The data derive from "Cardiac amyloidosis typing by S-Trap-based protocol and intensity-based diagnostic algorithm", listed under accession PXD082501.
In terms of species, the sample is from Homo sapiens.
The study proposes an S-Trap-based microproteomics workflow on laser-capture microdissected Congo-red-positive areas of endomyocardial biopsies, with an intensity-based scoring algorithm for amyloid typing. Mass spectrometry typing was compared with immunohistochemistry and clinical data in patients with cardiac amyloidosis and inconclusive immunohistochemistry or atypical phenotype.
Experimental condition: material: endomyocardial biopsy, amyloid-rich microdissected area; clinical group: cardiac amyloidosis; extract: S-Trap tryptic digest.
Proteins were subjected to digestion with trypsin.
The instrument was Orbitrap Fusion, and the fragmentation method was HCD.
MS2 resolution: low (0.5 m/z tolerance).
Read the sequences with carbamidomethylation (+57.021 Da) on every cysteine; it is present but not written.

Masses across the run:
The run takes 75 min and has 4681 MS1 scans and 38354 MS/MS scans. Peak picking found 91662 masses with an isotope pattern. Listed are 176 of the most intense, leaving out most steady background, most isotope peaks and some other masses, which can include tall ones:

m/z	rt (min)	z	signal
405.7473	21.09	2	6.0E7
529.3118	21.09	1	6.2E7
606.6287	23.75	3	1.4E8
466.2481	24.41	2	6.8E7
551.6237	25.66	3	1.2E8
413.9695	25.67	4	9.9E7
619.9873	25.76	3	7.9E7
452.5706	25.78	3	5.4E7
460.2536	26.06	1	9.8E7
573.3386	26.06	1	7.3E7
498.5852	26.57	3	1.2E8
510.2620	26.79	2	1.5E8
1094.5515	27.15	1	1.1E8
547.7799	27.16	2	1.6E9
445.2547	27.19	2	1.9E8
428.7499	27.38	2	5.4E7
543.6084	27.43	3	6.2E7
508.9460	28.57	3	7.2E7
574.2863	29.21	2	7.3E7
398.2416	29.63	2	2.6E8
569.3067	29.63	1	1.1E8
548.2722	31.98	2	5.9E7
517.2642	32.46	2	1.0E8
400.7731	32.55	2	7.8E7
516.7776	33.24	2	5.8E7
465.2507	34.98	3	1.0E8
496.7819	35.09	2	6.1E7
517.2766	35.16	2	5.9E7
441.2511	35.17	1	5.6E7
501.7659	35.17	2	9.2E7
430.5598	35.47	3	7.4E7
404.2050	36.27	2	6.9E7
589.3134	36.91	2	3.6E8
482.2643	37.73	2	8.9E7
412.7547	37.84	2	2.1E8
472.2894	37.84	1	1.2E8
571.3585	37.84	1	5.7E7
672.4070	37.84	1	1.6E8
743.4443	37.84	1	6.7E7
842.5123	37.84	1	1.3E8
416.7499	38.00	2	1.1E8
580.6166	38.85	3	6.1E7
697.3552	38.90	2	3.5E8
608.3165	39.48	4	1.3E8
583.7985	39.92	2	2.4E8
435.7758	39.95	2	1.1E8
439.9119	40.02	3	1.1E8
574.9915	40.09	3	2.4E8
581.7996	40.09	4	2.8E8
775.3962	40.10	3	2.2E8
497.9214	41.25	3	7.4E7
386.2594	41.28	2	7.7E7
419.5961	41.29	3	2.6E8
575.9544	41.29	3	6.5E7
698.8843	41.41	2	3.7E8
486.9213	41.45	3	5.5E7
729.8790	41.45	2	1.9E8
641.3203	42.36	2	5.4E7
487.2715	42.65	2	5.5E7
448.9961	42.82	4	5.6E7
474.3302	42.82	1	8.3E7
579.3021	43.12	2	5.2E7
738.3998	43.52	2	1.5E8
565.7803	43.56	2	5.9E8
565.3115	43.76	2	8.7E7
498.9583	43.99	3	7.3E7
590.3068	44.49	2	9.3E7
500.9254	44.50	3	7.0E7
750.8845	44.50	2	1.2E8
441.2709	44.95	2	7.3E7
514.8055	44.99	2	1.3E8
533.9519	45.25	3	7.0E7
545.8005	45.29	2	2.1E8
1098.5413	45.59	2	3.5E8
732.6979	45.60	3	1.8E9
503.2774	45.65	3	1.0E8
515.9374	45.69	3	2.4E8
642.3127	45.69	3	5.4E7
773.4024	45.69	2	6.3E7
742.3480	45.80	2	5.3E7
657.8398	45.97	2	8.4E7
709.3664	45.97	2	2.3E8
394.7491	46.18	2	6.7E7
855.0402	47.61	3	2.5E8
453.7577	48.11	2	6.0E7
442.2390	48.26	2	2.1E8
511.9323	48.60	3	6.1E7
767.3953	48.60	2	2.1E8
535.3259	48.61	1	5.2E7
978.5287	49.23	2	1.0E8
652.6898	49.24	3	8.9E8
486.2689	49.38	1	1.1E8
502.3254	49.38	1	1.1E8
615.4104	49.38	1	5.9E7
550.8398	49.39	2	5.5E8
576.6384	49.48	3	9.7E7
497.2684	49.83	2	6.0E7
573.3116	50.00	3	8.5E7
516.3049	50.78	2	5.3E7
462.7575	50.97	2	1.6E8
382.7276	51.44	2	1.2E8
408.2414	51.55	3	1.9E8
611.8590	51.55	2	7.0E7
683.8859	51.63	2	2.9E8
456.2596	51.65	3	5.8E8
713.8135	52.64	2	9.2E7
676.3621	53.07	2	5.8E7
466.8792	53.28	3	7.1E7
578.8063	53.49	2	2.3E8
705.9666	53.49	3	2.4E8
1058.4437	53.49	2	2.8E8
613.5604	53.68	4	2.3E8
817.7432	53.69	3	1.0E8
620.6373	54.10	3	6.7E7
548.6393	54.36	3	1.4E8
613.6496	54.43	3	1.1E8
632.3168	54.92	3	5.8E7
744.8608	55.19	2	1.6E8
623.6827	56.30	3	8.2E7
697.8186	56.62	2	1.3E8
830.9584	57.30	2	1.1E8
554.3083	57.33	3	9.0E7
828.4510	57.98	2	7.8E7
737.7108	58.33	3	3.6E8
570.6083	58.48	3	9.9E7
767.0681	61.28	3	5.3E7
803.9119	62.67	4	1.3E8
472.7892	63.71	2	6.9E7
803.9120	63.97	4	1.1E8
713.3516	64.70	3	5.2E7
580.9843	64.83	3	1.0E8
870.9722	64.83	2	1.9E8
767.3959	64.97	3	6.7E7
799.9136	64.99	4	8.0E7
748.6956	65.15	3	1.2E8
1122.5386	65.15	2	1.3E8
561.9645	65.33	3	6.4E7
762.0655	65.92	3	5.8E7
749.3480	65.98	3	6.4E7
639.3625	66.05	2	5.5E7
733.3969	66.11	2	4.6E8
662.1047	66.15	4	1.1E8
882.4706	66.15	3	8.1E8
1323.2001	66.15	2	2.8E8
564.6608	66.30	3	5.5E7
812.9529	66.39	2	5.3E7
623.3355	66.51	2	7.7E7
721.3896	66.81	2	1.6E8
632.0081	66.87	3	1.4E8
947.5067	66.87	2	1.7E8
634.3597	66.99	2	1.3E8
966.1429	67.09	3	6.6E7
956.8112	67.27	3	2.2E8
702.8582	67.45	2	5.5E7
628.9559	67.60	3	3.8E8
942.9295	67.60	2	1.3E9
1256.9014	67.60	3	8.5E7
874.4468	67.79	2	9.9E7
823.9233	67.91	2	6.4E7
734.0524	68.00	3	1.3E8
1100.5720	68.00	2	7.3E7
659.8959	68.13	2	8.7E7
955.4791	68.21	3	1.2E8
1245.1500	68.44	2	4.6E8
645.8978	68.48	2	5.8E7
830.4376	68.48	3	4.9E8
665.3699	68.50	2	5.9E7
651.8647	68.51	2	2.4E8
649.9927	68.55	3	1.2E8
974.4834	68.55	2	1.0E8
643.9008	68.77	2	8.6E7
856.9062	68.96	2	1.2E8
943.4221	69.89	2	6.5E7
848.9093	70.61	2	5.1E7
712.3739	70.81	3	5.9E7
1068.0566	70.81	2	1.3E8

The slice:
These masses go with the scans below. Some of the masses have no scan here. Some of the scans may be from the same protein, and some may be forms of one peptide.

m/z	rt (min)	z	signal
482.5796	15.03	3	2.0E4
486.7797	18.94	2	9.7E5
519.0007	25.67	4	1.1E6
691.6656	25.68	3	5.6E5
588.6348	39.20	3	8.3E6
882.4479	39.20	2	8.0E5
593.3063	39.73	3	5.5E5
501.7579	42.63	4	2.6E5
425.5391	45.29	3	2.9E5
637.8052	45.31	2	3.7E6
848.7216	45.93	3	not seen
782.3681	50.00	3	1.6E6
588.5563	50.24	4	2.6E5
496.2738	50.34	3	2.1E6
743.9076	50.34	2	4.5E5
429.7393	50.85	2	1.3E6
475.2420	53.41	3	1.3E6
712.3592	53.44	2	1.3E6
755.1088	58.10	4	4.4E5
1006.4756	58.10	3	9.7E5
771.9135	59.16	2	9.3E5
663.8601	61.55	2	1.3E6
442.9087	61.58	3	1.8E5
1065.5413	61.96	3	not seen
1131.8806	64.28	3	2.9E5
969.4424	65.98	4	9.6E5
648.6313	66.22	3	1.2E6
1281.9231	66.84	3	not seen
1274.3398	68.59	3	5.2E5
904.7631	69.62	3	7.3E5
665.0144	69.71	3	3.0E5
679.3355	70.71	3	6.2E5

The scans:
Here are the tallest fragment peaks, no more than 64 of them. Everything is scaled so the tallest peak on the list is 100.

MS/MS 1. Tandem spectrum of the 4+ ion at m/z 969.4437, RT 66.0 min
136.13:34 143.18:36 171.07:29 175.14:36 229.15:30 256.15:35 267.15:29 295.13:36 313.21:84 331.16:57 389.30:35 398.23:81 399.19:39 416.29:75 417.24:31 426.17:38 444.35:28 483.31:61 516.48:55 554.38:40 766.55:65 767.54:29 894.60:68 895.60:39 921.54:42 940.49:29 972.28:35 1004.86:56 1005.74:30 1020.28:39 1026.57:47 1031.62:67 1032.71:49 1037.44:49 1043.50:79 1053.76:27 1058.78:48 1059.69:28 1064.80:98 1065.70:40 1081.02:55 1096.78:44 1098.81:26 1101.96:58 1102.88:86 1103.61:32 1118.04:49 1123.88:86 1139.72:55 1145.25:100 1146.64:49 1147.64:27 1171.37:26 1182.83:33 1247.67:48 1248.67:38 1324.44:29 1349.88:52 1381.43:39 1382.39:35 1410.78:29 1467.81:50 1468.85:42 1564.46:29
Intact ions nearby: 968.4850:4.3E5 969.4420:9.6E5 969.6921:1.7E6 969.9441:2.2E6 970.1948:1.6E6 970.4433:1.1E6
Interpreted peaks:
175.14,y1
389.30,y3
766.55,y6
894.60,y7
1031.62,y8
516.48,y8^2
1146.64,y9
1247.67,y10
1410.78,y11
1467.81,y12
972.28,y16^2
1102.88,y18^2
1171.37,y19^2
1381.43,y22^2
331.16,b4
444.35,b5
256.15,b3-H2O
313.21,b4-H2O
483.31,b6-H2O
554.38,b7-H2O
921.54,y15^2 or y22^3
136.13,Y immonium
767.54,y6 isotope
895.60,y7 isotope
1032.71,y8 isotope
1147.64,y9 isotope
1248.67,y10 isotope
1468.85,y12 isotope
First choice: EGSGIGAIDSNLDW(diox)SHNFTNM(ox)LGYTDHQFTELTR
ID confidence: 0.80
Protein: Citrate synthase, mitochondrial (CS, O75390), if the peptide is right

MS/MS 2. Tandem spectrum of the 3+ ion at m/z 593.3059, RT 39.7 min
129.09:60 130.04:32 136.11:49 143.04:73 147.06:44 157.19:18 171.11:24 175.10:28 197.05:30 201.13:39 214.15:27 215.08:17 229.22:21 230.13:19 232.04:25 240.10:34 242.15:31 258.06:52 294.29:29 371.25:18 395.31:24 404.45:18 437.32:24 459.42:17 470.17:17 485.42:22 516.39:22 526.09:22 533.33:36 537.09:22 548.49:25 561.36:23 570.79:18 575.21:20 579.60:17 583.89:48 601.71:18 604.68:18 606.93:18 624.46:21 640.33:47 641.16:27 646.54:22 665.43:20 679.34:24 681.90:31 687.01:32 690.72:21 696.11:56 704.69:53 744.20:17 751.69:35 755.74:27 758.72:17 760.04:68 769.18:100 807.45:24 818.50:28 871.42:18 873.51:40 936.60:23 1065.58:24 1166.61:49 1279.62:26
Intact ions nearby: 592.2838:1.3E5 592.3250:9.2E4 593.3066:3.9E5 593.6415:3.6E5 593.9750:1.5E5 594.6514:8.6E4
Interpreted peaks:
147.06,y1
294.29,y2
679.34,y5
807.45,y6
404.45,y6^2
936.60,y7
1065.58,y8
533.33,y8^2
1166.61,y9
583.89,y9^2
1279.62,y10
640.33,y10^2
704.69,y11^2
470.17,y11^3
769.18,y12^2
818.50,y13^2
143.04,b2
242.15,b3
371.25,b4
129.09,y1-H2O
214.15,a3
First choice: AAVEQLTEEQK(me)NEFK
ID confidence: 0.80
Close rivals: AAVEQLTEEQKNE(me)FK, probability 0.05
Protein: Troponin C, slow skeletal and cardiac muscles (TNNC1, P63316)

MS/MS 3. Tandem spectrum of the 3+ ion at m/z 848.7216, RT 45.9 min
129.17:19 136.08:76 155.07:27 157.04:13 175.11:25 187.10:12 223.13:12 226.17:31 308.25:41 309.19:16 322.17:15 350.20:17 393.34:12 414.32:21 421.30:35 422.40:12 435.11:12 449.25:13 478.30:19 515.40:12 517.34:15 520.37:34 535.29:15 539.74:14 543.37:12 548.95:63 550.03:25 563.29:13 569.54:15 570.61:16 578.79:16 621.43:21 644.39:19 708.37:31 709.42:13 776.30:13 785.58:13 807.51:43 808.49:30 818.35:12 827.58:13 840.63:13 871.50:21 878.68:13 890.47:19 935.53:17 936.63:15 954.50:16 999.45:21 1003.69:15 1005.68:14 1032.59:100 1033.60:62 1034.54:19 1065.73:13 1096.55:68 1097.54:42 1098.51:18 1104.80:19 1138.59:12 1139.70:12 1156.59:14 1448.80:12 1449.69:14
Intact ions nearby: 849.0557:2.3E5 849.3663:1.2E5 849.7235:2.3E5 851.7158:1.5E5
Interpreted peaks:
175.11,y1
322.17,y2
478.30,y4
708.37,y6
871.50,y7
999.45,y9
1096.55,y10
548.95,y10^2
308.25,b3
520.37,b5
621.43,b6
807.51,b8
954.50,b9
535.29,b10^2
1156.59,b11
578.79,b11^2
1448.80,b13
1138.59,b11-H2O
393.34,a4
421.30,y3 or b4
136.08,Y immonium
709.42,y6 isotope
1097.54,y10 isotope
1449.69,b13 isotope
First choice: VAHIVTGEM(ox)DSYEPGAYTEGVM(ox)R
ID confidence: 0.99
Protein: Catenin alpha-3 (CTNNA3, Q9UI47)

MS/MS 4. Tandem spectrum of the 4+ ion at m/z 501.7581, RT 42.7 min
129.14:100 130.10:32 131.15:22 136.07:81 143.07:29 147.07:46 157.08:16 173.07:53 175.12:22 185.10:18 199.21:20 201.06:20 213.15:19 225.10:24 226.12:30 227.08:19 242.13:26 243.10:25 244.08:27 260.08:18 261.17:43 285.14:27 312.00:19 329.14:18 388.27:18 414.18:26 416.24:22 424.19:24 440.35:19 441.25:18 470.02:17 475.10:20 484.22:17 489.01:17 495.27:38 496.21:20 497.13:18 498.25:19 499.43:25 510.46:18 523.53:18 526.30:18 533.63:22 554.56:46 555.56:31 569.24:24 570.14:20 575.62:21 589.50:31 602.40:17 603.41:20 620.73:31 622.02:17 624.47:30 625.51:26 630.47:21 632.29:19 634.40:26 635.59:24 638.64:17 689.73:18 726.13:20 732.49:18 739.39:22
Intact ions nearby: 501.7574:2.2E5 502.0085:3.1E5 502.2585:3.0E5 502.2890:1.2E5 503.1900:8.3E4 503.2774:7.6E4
Interpreted peaks:
147.07,y1
261.17,y2
424.19,y3
495.27,y4
242.13,b2
526.30,b4
739.39,b6
554.56,b9^2
634.40,b10^2
129.14,y1-H2O
244.08,y2-NH3
225.10,b2-NH3
624.47,y5 or y10-H2O^2
136.07,Y immonium
First choice: LQFHNVK(me)PECLEAYNK
ID confidence: 0.60
Close rivals: LQFHNVKPE(me)CLEAYNK, probability 0.25
Protein: Protein NipSnap homolog 2 (NIPSNAP2, O75323), if the peptide is right

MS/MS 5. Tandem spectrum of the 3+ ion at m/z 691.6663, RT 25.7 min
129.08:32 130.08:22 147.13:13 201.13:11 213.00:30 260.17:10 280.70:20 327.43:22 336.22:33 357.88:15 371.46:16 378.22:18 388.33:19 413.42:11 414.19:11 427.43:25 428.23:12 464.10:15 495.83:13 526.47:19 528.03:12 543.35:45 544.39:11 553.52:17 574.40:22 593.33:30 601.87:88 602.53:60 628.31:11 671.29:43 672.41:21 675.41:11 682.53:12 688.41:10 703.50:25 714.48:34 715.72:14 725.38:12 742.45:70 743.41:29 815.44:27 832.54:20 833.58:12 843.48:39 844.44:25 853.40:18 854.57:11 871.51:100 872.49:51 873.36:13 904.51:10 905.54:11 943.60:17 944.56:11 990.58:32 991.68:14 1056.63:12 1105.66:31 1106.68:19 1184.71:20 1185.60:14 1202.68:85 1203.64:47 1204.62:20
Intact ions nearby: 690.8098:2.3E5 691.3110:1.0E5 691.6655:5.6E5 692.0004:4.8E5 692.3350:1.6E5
Interpreted peaks:
1202.68,y10
671.29,b8
628.31,b14-H2O^2
742.45,b16-H2O^2
601.87,y10^2 or b13^2
853.40,b10-H2O or y7-H2O
871.51,y7 or b10
672.41,b8 isotope
1203.64,y10 isotope
First choice: EGGGGDPTSLNGCADLIQRR
ID confidence: 0.90
Protein: Isoform 2 of SLIT and NTRK-like protein 5 (SLITRK5, O94991-2)

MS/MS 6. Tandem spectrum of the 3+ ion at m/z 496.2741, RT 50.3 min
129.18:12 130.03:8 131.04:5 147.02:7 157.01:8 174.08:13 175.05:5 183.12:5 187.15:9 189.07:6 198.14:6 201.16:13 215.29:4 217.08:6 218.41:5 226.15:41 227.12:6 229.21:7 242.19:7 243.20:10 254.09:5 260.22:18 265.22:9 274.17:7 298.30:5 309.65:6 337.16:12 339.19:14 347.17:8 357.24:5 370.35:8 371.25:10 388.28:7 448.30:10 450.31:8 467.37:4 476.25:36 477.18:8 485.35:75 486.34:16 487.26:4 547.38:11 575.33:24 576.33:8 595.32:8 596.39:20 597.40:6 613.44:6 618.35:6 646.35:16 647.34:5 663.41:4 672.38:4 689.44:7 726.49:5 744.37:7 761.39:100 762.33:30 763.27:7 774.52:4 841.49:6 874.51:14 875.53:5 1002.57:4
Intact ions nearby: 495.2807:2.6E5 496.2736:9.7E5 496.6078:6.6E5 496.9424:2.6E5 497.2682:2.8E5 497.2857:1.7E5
Interpreted peaks:
260.22,y2
388.28,y3
485.35,y4
613.44,y5
726.49,y6
841.49,y7
347.17,b2
174.08,b2^2
476.25,b3
575.33,b4
646.35,b5
761.39,b6
874.51,b7
1002.57,b8
242.19,y2-H2O
370.35,y3-H2O
371.25,y3-NH3
467.37,y4-H2O
595.32,y5-H2O
596.39,y5-NH3
744.37,b6-NH3
448.30,a3
547.38,a4
618.35,a5
129.18,a1 or y1-H2O
243.20,y2-NH3 or y4^2
477.18,b3 isotope
486.34,y4 isotope
576.33,b4 isotope
597.40,y5-NH3 isotope
647.34,b5 isotope
762.33,b6 isotope
875.53,b7 isotope
First choice: RW(kyn)EVADLQPQLK
ID confidence: 0.90
Protein: Cytochrome b-c1 complex subunit 2, mitochondrial (UQCRC2, P22695)

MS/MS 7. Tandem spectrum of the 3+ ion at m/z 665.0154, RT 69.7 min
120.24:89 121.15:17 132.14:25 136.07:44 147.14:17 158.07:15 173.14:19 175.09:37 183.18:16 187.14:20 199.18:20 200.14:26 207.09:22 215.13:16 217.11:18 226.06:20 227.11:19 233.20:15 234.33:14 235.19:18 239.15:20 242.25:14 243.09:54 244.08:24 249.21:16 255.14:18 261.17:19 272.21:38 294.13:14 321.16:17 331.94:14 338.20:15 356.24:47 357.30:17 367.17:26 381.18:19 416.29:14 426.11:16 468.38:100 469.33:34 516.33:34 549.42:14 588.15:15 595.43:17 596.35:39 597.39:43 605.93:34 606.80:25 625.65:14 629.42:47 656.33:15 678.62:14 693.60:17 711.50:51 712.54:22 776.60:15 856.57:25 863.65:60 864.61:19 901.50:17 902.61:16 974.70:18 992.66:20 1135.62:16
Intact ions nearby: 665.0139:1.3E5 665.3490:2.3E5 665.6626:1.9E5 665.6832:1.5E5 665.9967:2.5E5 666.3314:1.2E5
Interpreted peaks:
175.09,y1
272.21,y2
468.38,y4
597.39,y5
901.50,y7
1135.62,y9
243.09,b2
356.24,b3
255.14,y2-NH3
338.20,b3-H2O
215.13,a2
711.50,b6 or y6
120.24,F immonium
First choice: NQLLLEFSFW(kyn)NEPVPR
ID confidence: 0.90
Protein: Protein NipSnap homolog 2 (NIPSNAP2, O75323)

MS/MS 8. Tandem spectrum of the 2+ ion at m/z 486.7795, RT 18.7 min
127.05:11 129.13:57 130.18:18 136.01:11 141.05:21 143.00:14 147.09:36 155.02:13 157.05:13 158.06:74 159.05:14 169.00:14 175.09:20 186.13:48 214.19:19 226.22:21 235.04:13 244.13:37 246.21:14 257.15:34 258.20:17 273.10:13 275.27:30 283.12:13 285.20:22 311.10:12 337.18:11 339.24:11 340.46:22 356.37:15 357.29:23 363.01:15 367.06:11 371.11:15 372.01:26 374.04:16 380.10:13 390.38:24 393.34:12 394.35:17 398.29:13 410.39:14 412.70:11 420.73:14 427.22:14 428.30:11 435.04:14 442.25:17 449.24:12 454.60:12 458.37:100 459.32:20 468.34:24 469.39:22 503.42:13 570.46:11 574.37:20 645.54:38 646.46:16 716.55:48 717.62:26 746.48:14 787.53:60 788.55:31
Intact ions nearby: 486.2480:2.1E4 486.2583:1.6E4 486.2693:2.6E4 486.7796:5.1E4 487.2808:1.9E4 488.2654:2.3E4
Interpreted peaks:
147.09,y1
275.27,y2
716.55,y7
787.53,y8
394.35,y8^2
458.37,y9^2
186.13,b2
257.15,b3
570.46,b6
129.13,y1-H2O
158.06,a2
717.62,y7 isotope
788.55,y8 isotope
First choice: GQASLLGAQK
ID confidence: 0.98
Protein: ELMO domain-containing protein 3 (ELMOD3, Q96FG2)

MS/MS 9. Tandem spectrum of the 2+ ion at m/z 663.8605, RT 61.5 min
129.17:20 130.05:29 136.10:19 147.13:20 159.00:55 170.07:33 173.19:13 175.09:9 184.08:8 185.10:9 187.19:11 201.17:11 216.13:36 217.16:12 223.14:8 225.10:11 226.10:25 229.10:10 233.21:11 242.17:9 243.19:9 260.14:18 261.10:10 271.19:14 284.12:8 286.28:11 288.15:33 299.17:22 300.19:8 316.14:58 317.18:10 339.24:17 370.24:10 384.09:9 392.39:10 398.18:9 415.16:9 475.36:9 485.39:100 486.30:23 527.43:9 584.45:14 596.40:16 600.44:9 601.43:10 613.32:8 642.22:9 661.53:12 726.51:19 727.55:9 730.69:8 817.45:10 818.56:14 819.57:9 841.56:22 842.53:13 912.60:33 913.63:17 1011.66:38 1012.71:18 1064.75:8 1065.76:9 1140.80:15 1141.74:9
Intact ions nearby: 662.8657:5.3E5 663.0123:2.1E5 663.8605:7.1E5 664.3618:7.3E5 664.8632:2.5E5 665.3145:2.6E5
Relative to scan 6, the neutral mass is about 160.09 Da lighter. Shared peaks include that scan's y2, y4, y5, y6 and y7. Moved by the same mass: that scan's b3 to 316.14 (b2 here), b4 to 415.16 (b3 here), b5 to 486.30 (b4 here), b6 to 601.43 (b5 here).
Interpreted peaks:
147.13,y1
260.14,y2
485.39,y4
613.32,y5
726.51,y6
841.56,y7
912.60,y8
1011.66,y9
1140.80,y10
316.14,b2
415.16,b3
486.30,b4
601.43,b5
129.17,y1-H2O
242.17,y2-H2O
243.19,y2-NH3
370.24,y3-H2O
596.40,y5-NH3
288.15,a2
727.55,y6 isotope
913.63,y8 isotope
1012.71,y9 isotope
1141.74,y10 isotope
First choice: WEVADLQPQLK
ID confidence: 0.99
Protein: Cytochrome b-c1 complex subunit 2, mitochondrial (UQCRC2, P22695)

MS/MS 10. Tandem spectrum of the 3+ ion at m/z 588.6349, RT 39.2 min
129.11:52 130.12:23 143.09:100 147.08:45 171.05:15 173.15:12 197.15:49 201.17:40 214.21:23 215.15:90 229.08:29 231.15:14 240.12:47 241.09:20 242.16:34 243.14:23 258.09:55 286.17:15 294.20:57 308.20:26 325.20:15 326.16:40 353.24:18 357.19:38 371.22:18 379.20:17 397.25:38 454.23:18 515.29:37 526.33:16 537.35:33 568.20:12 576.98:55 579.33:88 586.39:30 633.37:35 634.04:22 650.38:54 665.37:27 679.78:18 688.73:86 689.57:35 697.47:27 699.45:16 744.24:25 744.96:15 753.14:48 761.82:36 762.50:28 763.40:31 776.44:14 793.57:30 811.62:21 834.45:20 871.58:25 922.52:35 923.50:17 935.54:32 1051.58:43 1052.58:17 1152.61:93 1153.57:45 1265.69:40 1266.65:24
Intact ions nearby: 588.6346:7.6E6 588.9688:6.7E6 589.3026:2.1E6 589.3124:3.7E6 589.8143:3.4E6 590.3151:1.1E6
Interpreted peaks:
147.08,y1
294.20,y2
537.35,y4
665.37,y5
793.57,y6
397.25,y6^2
922.52,y7
308.20,y7^3
1051.58,y8
526.33,y8^2
1152.61,y9
576.98,y9^2
1265.69,y10
633.37,y10^2
697.47,y11^2
761.82,y12^2
811.62,y13^2
143.09,b2
242.16,b3
371.22,b4
357.19,b7^2
129.11,y1-H2O
776.44,y6-NH3
353.24,b4-H2O
214.21,a3
923.50,y7 isotope
1052.58,y8 isotope
1153.57,y9 isotope
1266.65,y10 isotope
First choice: AAVEQLTEEQKNEFK
ID confidence: 0.99
Protein: Troponin C, slow skeletal and cardiac muscles (TNNC1, P63316)

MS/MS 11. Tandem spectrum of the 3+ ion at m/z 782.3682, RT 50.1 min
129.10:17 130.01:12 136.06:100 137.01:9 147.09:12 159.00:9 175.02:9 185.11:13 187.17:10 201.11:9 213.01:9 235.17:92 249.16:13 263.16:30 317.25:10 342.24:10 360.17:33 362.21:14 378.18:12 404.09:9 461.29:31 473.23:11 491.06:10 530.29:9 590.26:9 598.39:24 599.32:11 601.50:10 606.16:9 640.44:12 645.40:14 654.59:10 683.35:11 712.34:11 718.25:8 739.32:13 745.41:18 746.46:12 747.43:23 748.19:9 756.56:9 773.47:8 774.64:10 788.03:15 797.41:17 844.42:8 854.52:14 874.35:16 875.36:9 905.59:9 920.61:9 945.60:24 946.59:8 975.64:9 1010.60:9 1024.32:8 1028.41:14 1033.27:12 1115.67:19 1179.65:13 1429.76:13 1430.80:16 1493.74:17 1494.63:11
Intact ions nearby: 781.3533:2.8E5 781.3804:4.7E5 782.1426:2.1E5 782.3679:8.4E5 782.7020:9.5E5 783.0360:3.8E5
Interpreted peaks:
147.09,y1
317.25,y3
461.29,y5
598.39,y6
745.41,y7
945.60,y9
1179.65,y11
590.26,y11^2
654.59,y12^2
1493.74,y14
747.43,y14^2
263.16,b2
640.44,b5
129.10,y1-H2O
788.03,y15-H2O^2
844.42,y16-H2O^2
235.17,a2
874.35,b15^2 or y8
136.06,Y immonium
599.32,y6 isotope
746.46,y7 isotope
946.59,y9 isotope
1494.63,y14 isotope
First choice: YVETM(ox)LVADQSM(ox)AEFHGSGLK
ID confidence: 0.99
Protein: A disintegrin and metalloproteinase with thrombospondin motifs 1 (ADAMTS1, Q9UHI8)

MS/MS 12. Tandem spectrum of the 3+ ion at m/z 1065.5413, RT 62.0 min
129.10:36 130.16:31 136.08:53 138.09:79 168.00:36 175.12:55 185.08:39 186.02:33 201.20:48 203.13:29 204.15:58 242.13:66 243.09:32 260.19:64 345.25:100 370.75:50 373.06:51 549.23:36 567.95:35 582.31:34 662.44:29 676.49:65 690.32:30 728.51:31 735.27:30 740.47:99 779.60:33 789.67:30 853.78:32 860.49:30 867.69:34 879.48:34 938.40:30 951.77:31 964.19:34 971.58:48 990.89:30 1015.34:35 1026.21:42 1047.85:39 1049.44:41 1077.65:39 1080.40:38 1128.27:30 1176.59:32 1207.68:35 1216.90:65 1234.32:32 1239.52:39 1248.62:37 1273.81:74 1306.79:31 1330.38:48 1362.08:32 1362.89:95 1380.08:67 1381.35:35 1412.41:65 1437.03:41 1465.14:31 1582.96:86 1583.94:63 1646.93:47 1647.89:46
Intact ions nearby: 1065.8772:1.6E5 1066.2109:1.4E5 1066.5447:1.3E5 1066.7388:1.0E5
Interpreted peaks: -
First choice: no peptide assigned

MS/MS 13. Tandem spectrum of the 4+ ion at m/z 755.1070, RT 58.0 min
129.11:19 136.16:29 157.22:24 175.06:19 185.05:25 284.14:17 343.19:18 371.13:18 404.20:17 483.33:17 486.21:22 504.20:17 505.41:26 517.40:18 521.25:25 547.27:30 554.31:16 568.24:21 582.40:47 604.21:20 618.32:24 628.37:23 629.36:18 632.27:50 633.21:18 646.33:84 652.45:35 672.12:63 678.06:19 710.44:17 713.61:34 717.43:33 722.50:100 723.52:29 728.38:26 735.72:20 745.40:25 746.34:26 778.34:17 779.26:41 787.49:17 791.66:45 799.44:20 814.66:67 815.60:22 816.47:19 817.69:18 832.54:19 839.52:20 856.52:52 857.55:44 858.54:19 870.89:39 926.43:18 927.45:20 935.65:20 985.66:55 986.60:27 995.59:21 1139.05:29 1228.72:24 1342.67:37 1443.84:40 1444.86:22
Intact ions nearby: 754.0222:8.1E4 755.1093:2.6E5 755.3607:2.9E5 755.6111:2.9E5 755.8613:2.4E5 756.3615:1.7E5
Interpreted peaks:
404.20,y3
505.41,y4
652.45,y5
799.44,y6
856.52,y7
985.66,y8
1228.72,y10
1342.67,y12
672.12,y12^2
1443.84,y13
779.26,y14^2
814.66,y15^2
870.89,y16^2
791.66,y22^3
547.27,b6
646.33,b7
129.11,y1-H2O
839.52,y7-NH3
284.14,b3-H2O
371.13,b4-H2O
628.37,b7-H2O
722.50,b15-H2O^2 or y13^2
986.60,y8 isotope
1444.86,y13 isotope
First choice: M(ox)GPSSAVPGDSM(ox)QLAITGGNEEGFFTTRK
ID confidence: 0.98
Protein: Isoform C of Fibulin-1 (FBLN1, P23142-4)

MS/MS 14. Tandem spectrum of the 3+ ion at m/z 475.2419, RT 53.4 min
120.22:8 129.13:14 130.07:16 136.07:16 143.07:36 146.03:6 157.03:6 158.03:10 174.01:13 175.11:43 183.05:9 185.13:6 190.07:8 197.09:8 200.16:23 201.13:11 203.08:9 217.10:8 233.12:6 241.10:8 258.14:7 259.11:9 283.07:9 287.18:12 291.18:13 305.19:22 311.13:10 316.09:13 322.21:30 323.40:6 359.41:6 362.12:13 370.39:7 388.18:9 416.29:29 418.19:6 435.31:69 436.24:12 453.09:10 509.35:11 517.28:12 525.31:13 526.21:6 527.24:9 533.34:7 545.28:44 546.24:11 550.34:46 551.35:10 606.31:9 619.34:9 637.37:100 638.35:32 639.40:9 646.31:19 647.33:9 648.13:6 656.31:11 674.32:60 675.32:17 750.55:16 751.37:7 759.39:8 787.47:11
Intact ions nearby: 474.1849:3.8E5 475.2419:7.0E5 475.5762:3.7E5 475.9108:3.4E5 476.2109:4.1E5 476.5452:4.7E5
Interpreted peaks:
175.11,y1
322.21,y2
435.31,y3
550.34,y4
637.37,y5
750.55,y6
200.16,b2
287.18,b3
416.29,b4
545.28,b5
674.32,b6
787.47,b7
305.19,y2-NH3
418.19,y3-NH3
533.34,y4-NH3
619.34,y5-H2O
527.24,b5-H2O
656.31,b6-H2O
259.11,a3
517.28,a5
120.22,F immonium
436.24,y3 isotope
546.24,b5 isotope
551.35,y4 isotope
638.35,y5 isotope
675.32,b6 isotope
751.37,y6 isotope
First choice: GK(me)SEEELSDLFR
ID confidence: 0.90
Protein: Troponin C, slow skeletal and cardiac muscles (TNNC1, P63316)

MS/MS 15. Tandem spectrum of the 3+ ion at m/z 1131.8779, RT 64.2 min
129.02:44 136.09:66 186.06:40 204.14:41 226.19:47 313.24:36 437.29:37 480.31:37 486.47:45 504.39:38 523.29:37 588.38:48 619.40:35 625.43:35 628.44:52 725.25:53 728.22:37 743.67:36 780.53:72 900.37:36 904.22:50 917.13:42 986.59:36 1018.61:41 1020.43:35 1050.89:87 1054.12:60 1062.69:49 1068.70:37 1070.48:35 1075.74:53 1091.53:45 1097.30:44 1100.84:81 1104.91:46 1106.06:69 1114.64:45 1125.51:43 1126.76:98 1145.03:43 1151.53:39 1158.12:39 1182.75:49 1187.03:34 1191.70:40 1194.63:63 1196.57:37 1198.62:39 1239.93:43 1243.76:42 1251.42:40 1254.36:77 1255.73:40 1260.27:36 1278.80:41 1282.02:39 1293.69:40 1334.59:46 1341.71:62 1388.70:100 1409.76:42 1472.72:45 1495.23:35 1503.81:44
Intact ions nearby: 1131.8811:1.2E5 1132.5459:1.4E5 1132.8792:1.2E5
Interpreted peaks:
619.40,y6
1194.63,y12
1293.69,y13
780.53,y15^2
1251.42,y23^2
728.22,b6
625.43,b10^2
1020.43,y10 or b8
1050.89,b17^2 or y28^3
1187.03,b20^2 or y22^2
1125.51,p-H2O^3
136.09,Y immonium
First choice: KDIENQYETQITQIEHEVSSSGQEVQSSAK at M+1
ID confidence: 0.55
Close rivals: KDIEN(deam)QYETQITQIEHEVSSSGQEVQSSAK, probability 0.10
Protein: Keratin, type I cytoskeletal 9 (KRT9, P35527) (or a close relative), a common contaminant, if the peptide is right

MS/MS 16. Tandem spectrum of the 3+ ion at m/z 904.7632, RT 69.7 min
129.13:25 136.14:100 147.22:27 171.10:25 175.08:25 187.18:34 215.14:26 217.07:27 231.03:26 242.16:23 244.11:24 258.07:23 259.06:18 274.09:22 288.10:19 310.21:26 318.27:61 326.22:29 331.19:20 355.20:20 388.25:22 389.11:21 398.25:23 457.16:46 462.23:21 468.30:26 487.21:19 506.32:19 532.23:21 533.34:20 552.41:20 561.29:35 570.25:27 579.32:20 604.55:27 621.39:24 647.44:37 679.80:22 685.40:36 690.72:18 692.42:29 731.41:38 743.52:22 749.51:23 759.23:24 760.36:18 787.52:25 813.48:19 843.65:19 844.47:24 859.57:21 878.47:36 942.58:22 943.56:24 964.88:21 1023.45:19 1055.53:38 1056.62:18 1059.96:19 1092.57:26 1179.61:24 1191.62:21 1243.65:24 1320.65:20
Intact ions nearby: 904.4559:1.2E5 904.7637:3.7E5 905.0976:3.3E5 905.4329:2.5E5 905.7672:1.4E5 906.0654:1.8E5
Interpreted peaks:
147.22,y1
310.21,y2
457.16,y3
570.25,y4
685.40,y5
813.48,y6
942.58,y7
1055.53,y8
1243.65,y10
258.07,b3
579.32,b6
692.42,b7
1092.57,b11
129.13,y1-H2O
859.57,y14-H2O^2
398.25,b5-H2O
561.29,b6-H2O
787.52,b8-H2O
388.25,a5
136.14,Y immonium
1056.62,y8 isotope
First choice: AADGTYILN(deam)GDYTLSTLEQDIM(ox)YK
ID confidence: 0.90
Protein: A disintegrin and metalloproteinase with thrombospondin motifs 1 (ADAMTS1, Q9UHI8)

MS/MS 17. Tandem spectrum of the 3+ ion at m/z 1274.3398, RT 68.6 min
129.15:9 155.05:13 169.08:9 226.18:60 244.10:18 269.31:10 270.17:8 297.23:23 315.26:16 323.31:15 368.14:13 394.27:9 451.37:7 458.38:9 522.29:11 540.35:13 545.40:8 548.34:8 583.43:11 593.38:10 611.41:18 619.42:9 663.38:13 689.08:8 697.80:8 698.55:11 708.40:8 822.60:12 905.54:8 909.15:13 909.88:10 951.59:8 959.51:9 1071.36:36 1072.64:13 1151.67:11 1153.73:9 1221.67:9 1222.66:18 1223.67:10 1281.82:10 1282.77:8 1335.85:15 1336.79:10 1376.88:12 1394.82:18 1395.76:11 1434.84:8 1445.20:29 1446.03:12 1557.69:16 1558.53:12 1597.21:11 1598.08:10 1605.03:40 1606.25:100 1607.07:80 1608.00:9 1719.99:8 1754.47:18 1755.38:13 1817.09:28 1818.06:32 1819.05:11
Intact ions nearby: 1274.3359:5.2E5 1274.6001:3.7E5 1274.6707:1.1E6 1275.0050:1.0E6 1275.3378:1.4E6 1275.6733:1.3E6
Interpreted peaks:
458.38,y4
545.40,y5
822.60,y7
951.59,y8
1151.67,y10
1222.66,y11
1434.84,y13
1605.03,y15
1719.99,y16
1817.09,y17
909.15,y17^2
1153.73,y21^2
1445.20,y26^2
1606.25,y29^2
315.26,b4
540.35,b7
611.41,b8
226.18,b3-H2O
297.23,b4-H2O
394.27,b5-H2O
522.29,b7-H2O
593.38,b8-H2O
583.43,a8
905.54,a11
708.40,y6 or b9
1071.36,y29^3 or y20-H2O^2
1335.85,y12 or b27^2
1557.69,y28^2 or b31^2
1223.67,y11 isotope
1818.06,y17 isotope
First choice: ATAAPAGAPPQPQDLEFTKLPN(deam)GLVIASLENYSPVSR
ID confidence: 0.99
Protein: Cytochrome b-c1 complex subunit 2, mitochondrial (UQCRC2, P22695)

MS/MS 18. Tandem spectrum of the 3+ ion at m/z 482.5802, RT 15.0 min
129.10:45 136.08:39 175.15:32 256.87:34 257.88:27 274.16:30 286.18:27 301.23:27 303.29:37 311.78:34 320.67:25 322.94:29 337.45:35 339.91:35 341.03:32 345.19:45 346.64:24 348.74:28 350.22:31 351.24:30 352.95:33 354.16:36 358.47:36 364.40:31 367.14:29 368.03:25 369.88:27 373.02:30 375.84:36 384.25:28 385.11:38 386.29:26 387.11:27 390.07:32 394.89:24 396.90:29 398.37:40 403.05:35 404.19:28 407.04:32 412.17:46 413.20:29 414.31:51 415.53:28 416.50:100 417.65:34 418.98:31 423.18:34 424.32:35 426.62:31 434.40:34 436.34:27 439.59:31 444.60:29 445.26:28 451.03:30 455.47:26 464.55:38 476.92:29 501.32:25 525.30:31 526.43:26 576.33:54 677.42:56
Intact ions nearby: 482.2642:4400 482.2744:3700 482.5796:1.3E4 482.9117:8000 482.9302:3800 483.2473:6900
Interpreted peaks:
175.15,y1
274.16,y2
345.19,y3
576.33,y5
677.42,y6
286.18,b2
414.31,b3
320.67,b5^2
394.89,y7-H2O^2
129.10,a1
476.92,p-H2O^3
First choice: REKPEETCAAVR
ID confidence: 0.99
Protein: Catenin alpha-3 (CTNNA3, Q9UI47)

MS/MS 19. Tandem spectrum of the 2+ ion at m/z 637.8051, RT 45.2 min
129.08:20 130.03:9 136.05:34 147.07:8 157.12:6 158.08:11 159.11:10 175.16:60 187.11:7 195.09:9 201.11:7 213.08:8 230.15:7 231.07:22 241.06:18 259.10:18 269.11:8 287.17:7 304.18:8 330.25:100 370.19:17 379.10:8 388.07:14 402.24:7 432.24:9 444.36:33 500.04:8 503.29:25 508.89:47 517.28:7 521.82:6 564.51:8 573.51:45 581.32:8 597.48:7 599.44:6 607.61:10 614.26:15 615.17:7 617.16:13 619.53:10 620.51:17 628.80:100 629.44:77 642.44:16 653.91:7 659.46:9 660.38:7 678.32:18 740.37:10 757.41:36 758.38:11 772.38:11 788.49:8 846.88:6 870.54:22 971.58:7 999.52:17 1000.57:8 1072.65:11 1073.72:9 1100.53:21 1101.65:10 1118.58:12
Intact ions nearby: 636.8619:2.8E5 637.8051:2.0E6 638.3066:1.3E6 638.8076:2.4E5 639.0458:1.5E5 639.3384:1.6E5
Interpreted peaks:
175.16,y1
444.36,y3
508.89,y8^2
259.10,b2
330.25,b3
1100.53,b9
157.12,y1-H2O
158.08,y1-NH3
999.52,y8-NH3
564.51,y9-H2O^2
241.06,b2-H2O
231.07,a2
573.51,y4 or y9^2
628.80,p-H2O^2
1000.57,y8-NH3 isotope
1101.65,b9 isotope
First choice: EEADQEERIR
ID confidence: 0.90
Protein: Isoform 2 of Epsin-1 (EPN1, Q9Y6I3-1) (or a close relative)

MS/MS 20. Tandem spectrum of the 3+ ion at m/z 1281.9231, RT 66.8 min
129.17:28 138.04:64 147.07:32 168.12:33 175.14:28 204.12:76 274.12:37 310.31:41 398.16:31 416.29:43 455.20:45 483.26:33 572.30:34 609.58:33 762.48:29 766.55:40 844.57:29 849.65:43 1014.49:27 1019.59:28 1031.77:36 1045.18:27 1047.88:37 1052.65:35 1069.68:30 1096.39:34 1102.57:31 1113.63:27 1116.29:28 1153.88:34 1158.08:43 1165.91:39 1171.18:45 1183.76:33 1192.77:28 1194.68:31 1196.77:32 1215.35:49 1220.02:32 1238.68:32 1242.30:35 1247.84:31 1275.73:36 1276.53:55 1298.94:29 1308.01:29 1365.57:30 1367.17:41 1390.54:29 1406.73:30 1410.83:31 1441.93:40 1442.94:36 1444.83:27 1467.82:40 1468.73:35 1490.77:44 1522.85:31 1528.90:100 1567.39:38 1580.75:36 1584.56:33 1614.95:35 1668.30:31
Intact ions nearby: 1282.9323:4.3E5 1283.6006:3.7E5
Interpreted peaks:
175.14,y1
310.31,y5^2
766.55,y6
1031.77,y8
1247.84,y10
1410.83,y11
1467.82,y12
1580.75,y13
1102.57,y18^2
1171.18,y19^2
1308.01,y21^2
1365.57,y22^2
1220.02,y32^3
274.12,b3
572.30,b7
1406.73,b26^2
1014.49,y8-NH3
1069.68,b29-H2O^3
1298.94,b24^2 or y21-H2O^2
1275.73,p-H2O^3
1468.73,y12 isotope
First choice: EGSGIGAIDSNLDWSHNFTNM(ox)LGYTDHQFTELTR at M+1
ID confidence: 0.50
Close rivals: EGSGIGAIDSNLDWSHN(deam)FTNM(ox)LGYTDHQFTELTR, probability 0.25; EGSGIGAIDSNLDWSHNFTN(deam)M(ox)LGYTDHQFTELTR, probability 0.05
Protein: Citrate synthase, mitochondrial (CS, O75390)

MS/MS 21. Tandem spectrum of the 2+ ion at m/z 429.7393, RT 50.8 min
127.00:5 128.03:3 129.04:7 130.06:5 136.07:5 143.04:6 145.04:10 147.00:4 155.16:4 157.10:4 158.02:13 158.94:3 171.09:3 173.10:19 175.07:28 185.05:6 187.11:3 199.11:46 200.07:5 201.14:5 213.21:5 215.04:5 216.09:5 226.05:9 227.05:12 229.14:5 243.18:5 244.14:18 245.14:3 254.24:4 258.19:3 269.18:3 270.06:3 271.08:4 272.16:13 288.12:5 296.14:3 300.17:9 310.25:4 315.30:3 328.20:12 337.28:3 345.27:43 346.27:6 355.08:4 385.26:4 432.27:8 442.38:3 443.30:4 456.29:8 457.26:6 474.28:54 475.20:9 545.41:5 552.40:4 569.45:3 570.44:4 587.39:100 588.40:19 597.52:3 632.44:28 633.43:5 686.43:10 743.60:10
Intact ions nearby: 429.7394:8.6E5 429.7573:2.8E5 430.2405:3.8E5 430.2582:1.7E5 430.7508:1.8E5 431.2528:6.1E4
Interpreted peaks:
175.07,y1
272.16,y2
474.28,y4
201.14,b2
288.12,b3
385.26,b4
587.39,b6
157.10,y1-H2O
158.02,y1-NH3
254.24,y2-H2O
456.29,y4-H2O
270.06,b3-H2O
173.10,a2
475.20,y4 isotope
588.40,b6 isotope
First choice: LSSPTTPR
ID confidence: 0.65
Close rivals: GDVIGLER, probability 0.15
Protein: Unconventional myosin-XVIIIb (MYO18B, Q8IUG5), if the peptide is right

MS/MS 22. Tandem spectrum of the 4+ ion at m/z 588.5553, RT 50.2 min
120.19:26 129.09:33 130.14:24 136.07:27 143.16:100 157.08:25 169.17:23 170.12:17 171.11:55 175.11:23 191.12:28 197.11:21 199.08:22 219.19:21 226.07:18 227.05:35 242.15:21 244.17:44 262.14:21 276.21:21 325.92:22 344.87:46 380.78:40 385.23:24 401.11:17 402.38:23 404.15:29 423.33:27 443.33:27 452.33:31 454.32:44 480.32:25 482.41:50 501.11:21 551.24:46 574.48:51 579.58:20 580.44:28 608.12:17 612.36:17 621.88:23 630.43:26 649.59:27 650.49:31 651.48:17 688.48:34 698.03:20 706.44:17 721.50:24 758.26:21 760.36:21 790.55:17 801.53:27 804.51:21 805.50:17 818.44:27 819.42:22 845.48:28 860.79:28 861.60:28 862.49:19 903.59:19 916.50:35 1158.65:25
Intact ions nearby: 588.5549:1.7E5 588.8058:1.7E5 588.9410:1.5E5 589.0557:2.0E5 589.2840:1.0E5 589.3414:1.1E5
Interpreted peaks:
175.11,y1
480.32,y4
551.24,y5
276.21,y5^2
688.48,y6
344.87,y6^2
801.53,y7
916.50,y8
1158.65,y10
698.03,y12^2
574.48,y15^3
171.11,b2
242.15,b3
157.08,y1-H2O
143.16,a2
120.19,F immonium
136.07,Y immonium
First choice: AVAFQNPQTHVIEN(deam)LHAAAYR
ID confidence: 0.98
Protein: Cytochrome b-c1 complex subunit 2, mitochondrial (UQCRC2, P22695)

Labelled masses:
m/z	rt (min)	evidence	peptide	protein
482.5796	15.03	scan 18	REKPEETCAAVR	CTNNA3
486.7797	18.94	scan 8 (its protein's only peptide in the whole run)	GQASLLGAQK	ELMOD3 (rests on one peptide)
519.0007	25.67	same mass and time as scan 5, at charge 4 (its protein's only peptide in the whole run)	EGGGGDPTSLNGCADLIQRR	SLITRK5 (rests on one peptide)
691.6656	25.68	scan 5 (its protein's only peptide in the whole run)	EGGGGDPTSLNGCADLIQRR	SLITRK5 (rests on one peptide)
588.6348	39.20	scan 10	AAVEQLTEEQKNEFK	TNNC1
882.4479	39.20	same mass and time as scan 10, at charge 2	AAVEQLTEEQKNEFK	TNNC1
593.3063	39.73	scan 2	AAVEQLTEEQK(me)NEFK (site uncertain)	TNNC1
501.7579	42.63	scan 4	LQFHNVK(me)PECLEAYNK (uncertain)	NIPSNAP2, if the peptide is right
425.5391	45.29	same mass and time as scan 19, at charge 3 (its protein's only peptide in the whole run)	EEADQEERIR	EPN1 (or a close relative) (rests on one peptide)
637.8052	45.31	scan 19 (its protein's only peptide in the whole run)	EEADQEERIR	EPN1 (or a close relative) (rests on one peptide)
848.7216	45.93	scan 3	VAHIVTGEM(ox)DSYEPGAYTEGVM(ox)R	CTNNA3
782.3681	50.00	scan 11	YVETM(ox)LVADQSM(ox)AEFHGSGLK	ADAMTS1
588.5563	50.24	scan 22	AVAFQNPQTHVIEN(deam)LHAAAYR	UQCRC2
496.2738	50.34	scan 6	RW(kyn)EVADLQPQLK	UQCRC2
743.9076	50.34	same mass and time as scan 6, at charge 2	RW(kyn)EVADLQPQLK	UQCRC2
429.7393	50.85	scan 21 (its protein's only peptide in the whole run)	LSSPTTPR (uncertain)	MYO18B, if the peptide is right (rests on one peptide)
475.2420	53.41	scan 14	GK(me)SEEELSDLFR	TNNC1
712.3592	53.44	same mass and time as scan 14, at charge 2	GK(me)SEEELSDLFR	TNNC1
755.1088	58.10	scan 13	M(ox)GPSSAVPGDSM(ox)QLAITGGNEEGFFTTRK	FBLN1
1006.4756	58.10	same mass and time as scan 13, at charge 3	M(ox)GPSSAVPGDSM(ox)QLAITGGNEEGFFTTRK	FBLN1
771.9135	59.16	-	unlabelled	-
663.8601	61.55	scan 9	WEVADLQPQLK	UQCRC2
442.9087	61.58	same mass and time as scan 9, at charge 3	WEVADLQPQLK	UQCRC2
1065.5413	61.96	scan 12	unlabelled	-
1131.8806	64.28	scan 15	KDIENQYETQITQIEHEVSSSGQEVQSSAK at M+1 (uncertain)	KRT9 (or a close relative), a contaminant, if the peptide is right
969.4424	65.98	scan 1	EGSGIGAIDSNLDW(diox)SHNFTNM(ox)LGYTDHQFTELTR (uncertain)	CS, if the peptide is right
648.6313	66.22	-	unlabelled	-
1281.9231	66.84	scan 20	EGSGIGAIDSNLDWSHNFTNM(ox)LGYTDHQFTELTR at M+1 (modification uncertain)	CS
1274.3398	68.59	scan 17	ATAAPAGAPPQPQDLEFTKLPN(deam)GLVIASLENYSPVSR	UQCRC2
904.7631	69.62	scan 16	AADGTYILN(deam)GDYTLSTLEQDIM(ox)YK	ADAMTS1
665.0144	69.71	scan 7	NQLLLEFSFW(kyn)NEPVPR	NIPSNAP2
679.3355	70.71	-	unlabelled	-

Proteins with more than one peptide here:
- Scans 2, 10 and 14: 2 peptides of Troponin C, slow skeletal and cardiac muscles (TNNC1, P63316). These scans cover residues 7-21 and 91-102 of its 161 residues.
- Scans 3 and 18: 2 peptides of Catenin alpha-3 (CTNNA3, Q9UI47). These scans cover residues 547-569 and 861-872 of its 895 residues.
- Scans 6, 9, 17 and 22: 4 peptides of Cytochrome b-c1 complex subunit 2, mitochondrial (UQCRC2, P22695). These scans cover residues 24-60, 148-159 and 163-183 of its 453 residues.
- Scans 11 and 16: 2 peptides of A disintegrin and metalloproteinase with thrombospondin motifs 1 (ADAMTS1, Q9UHI8). These scans cover residues 259-279 and 772-795 of its 967 residues.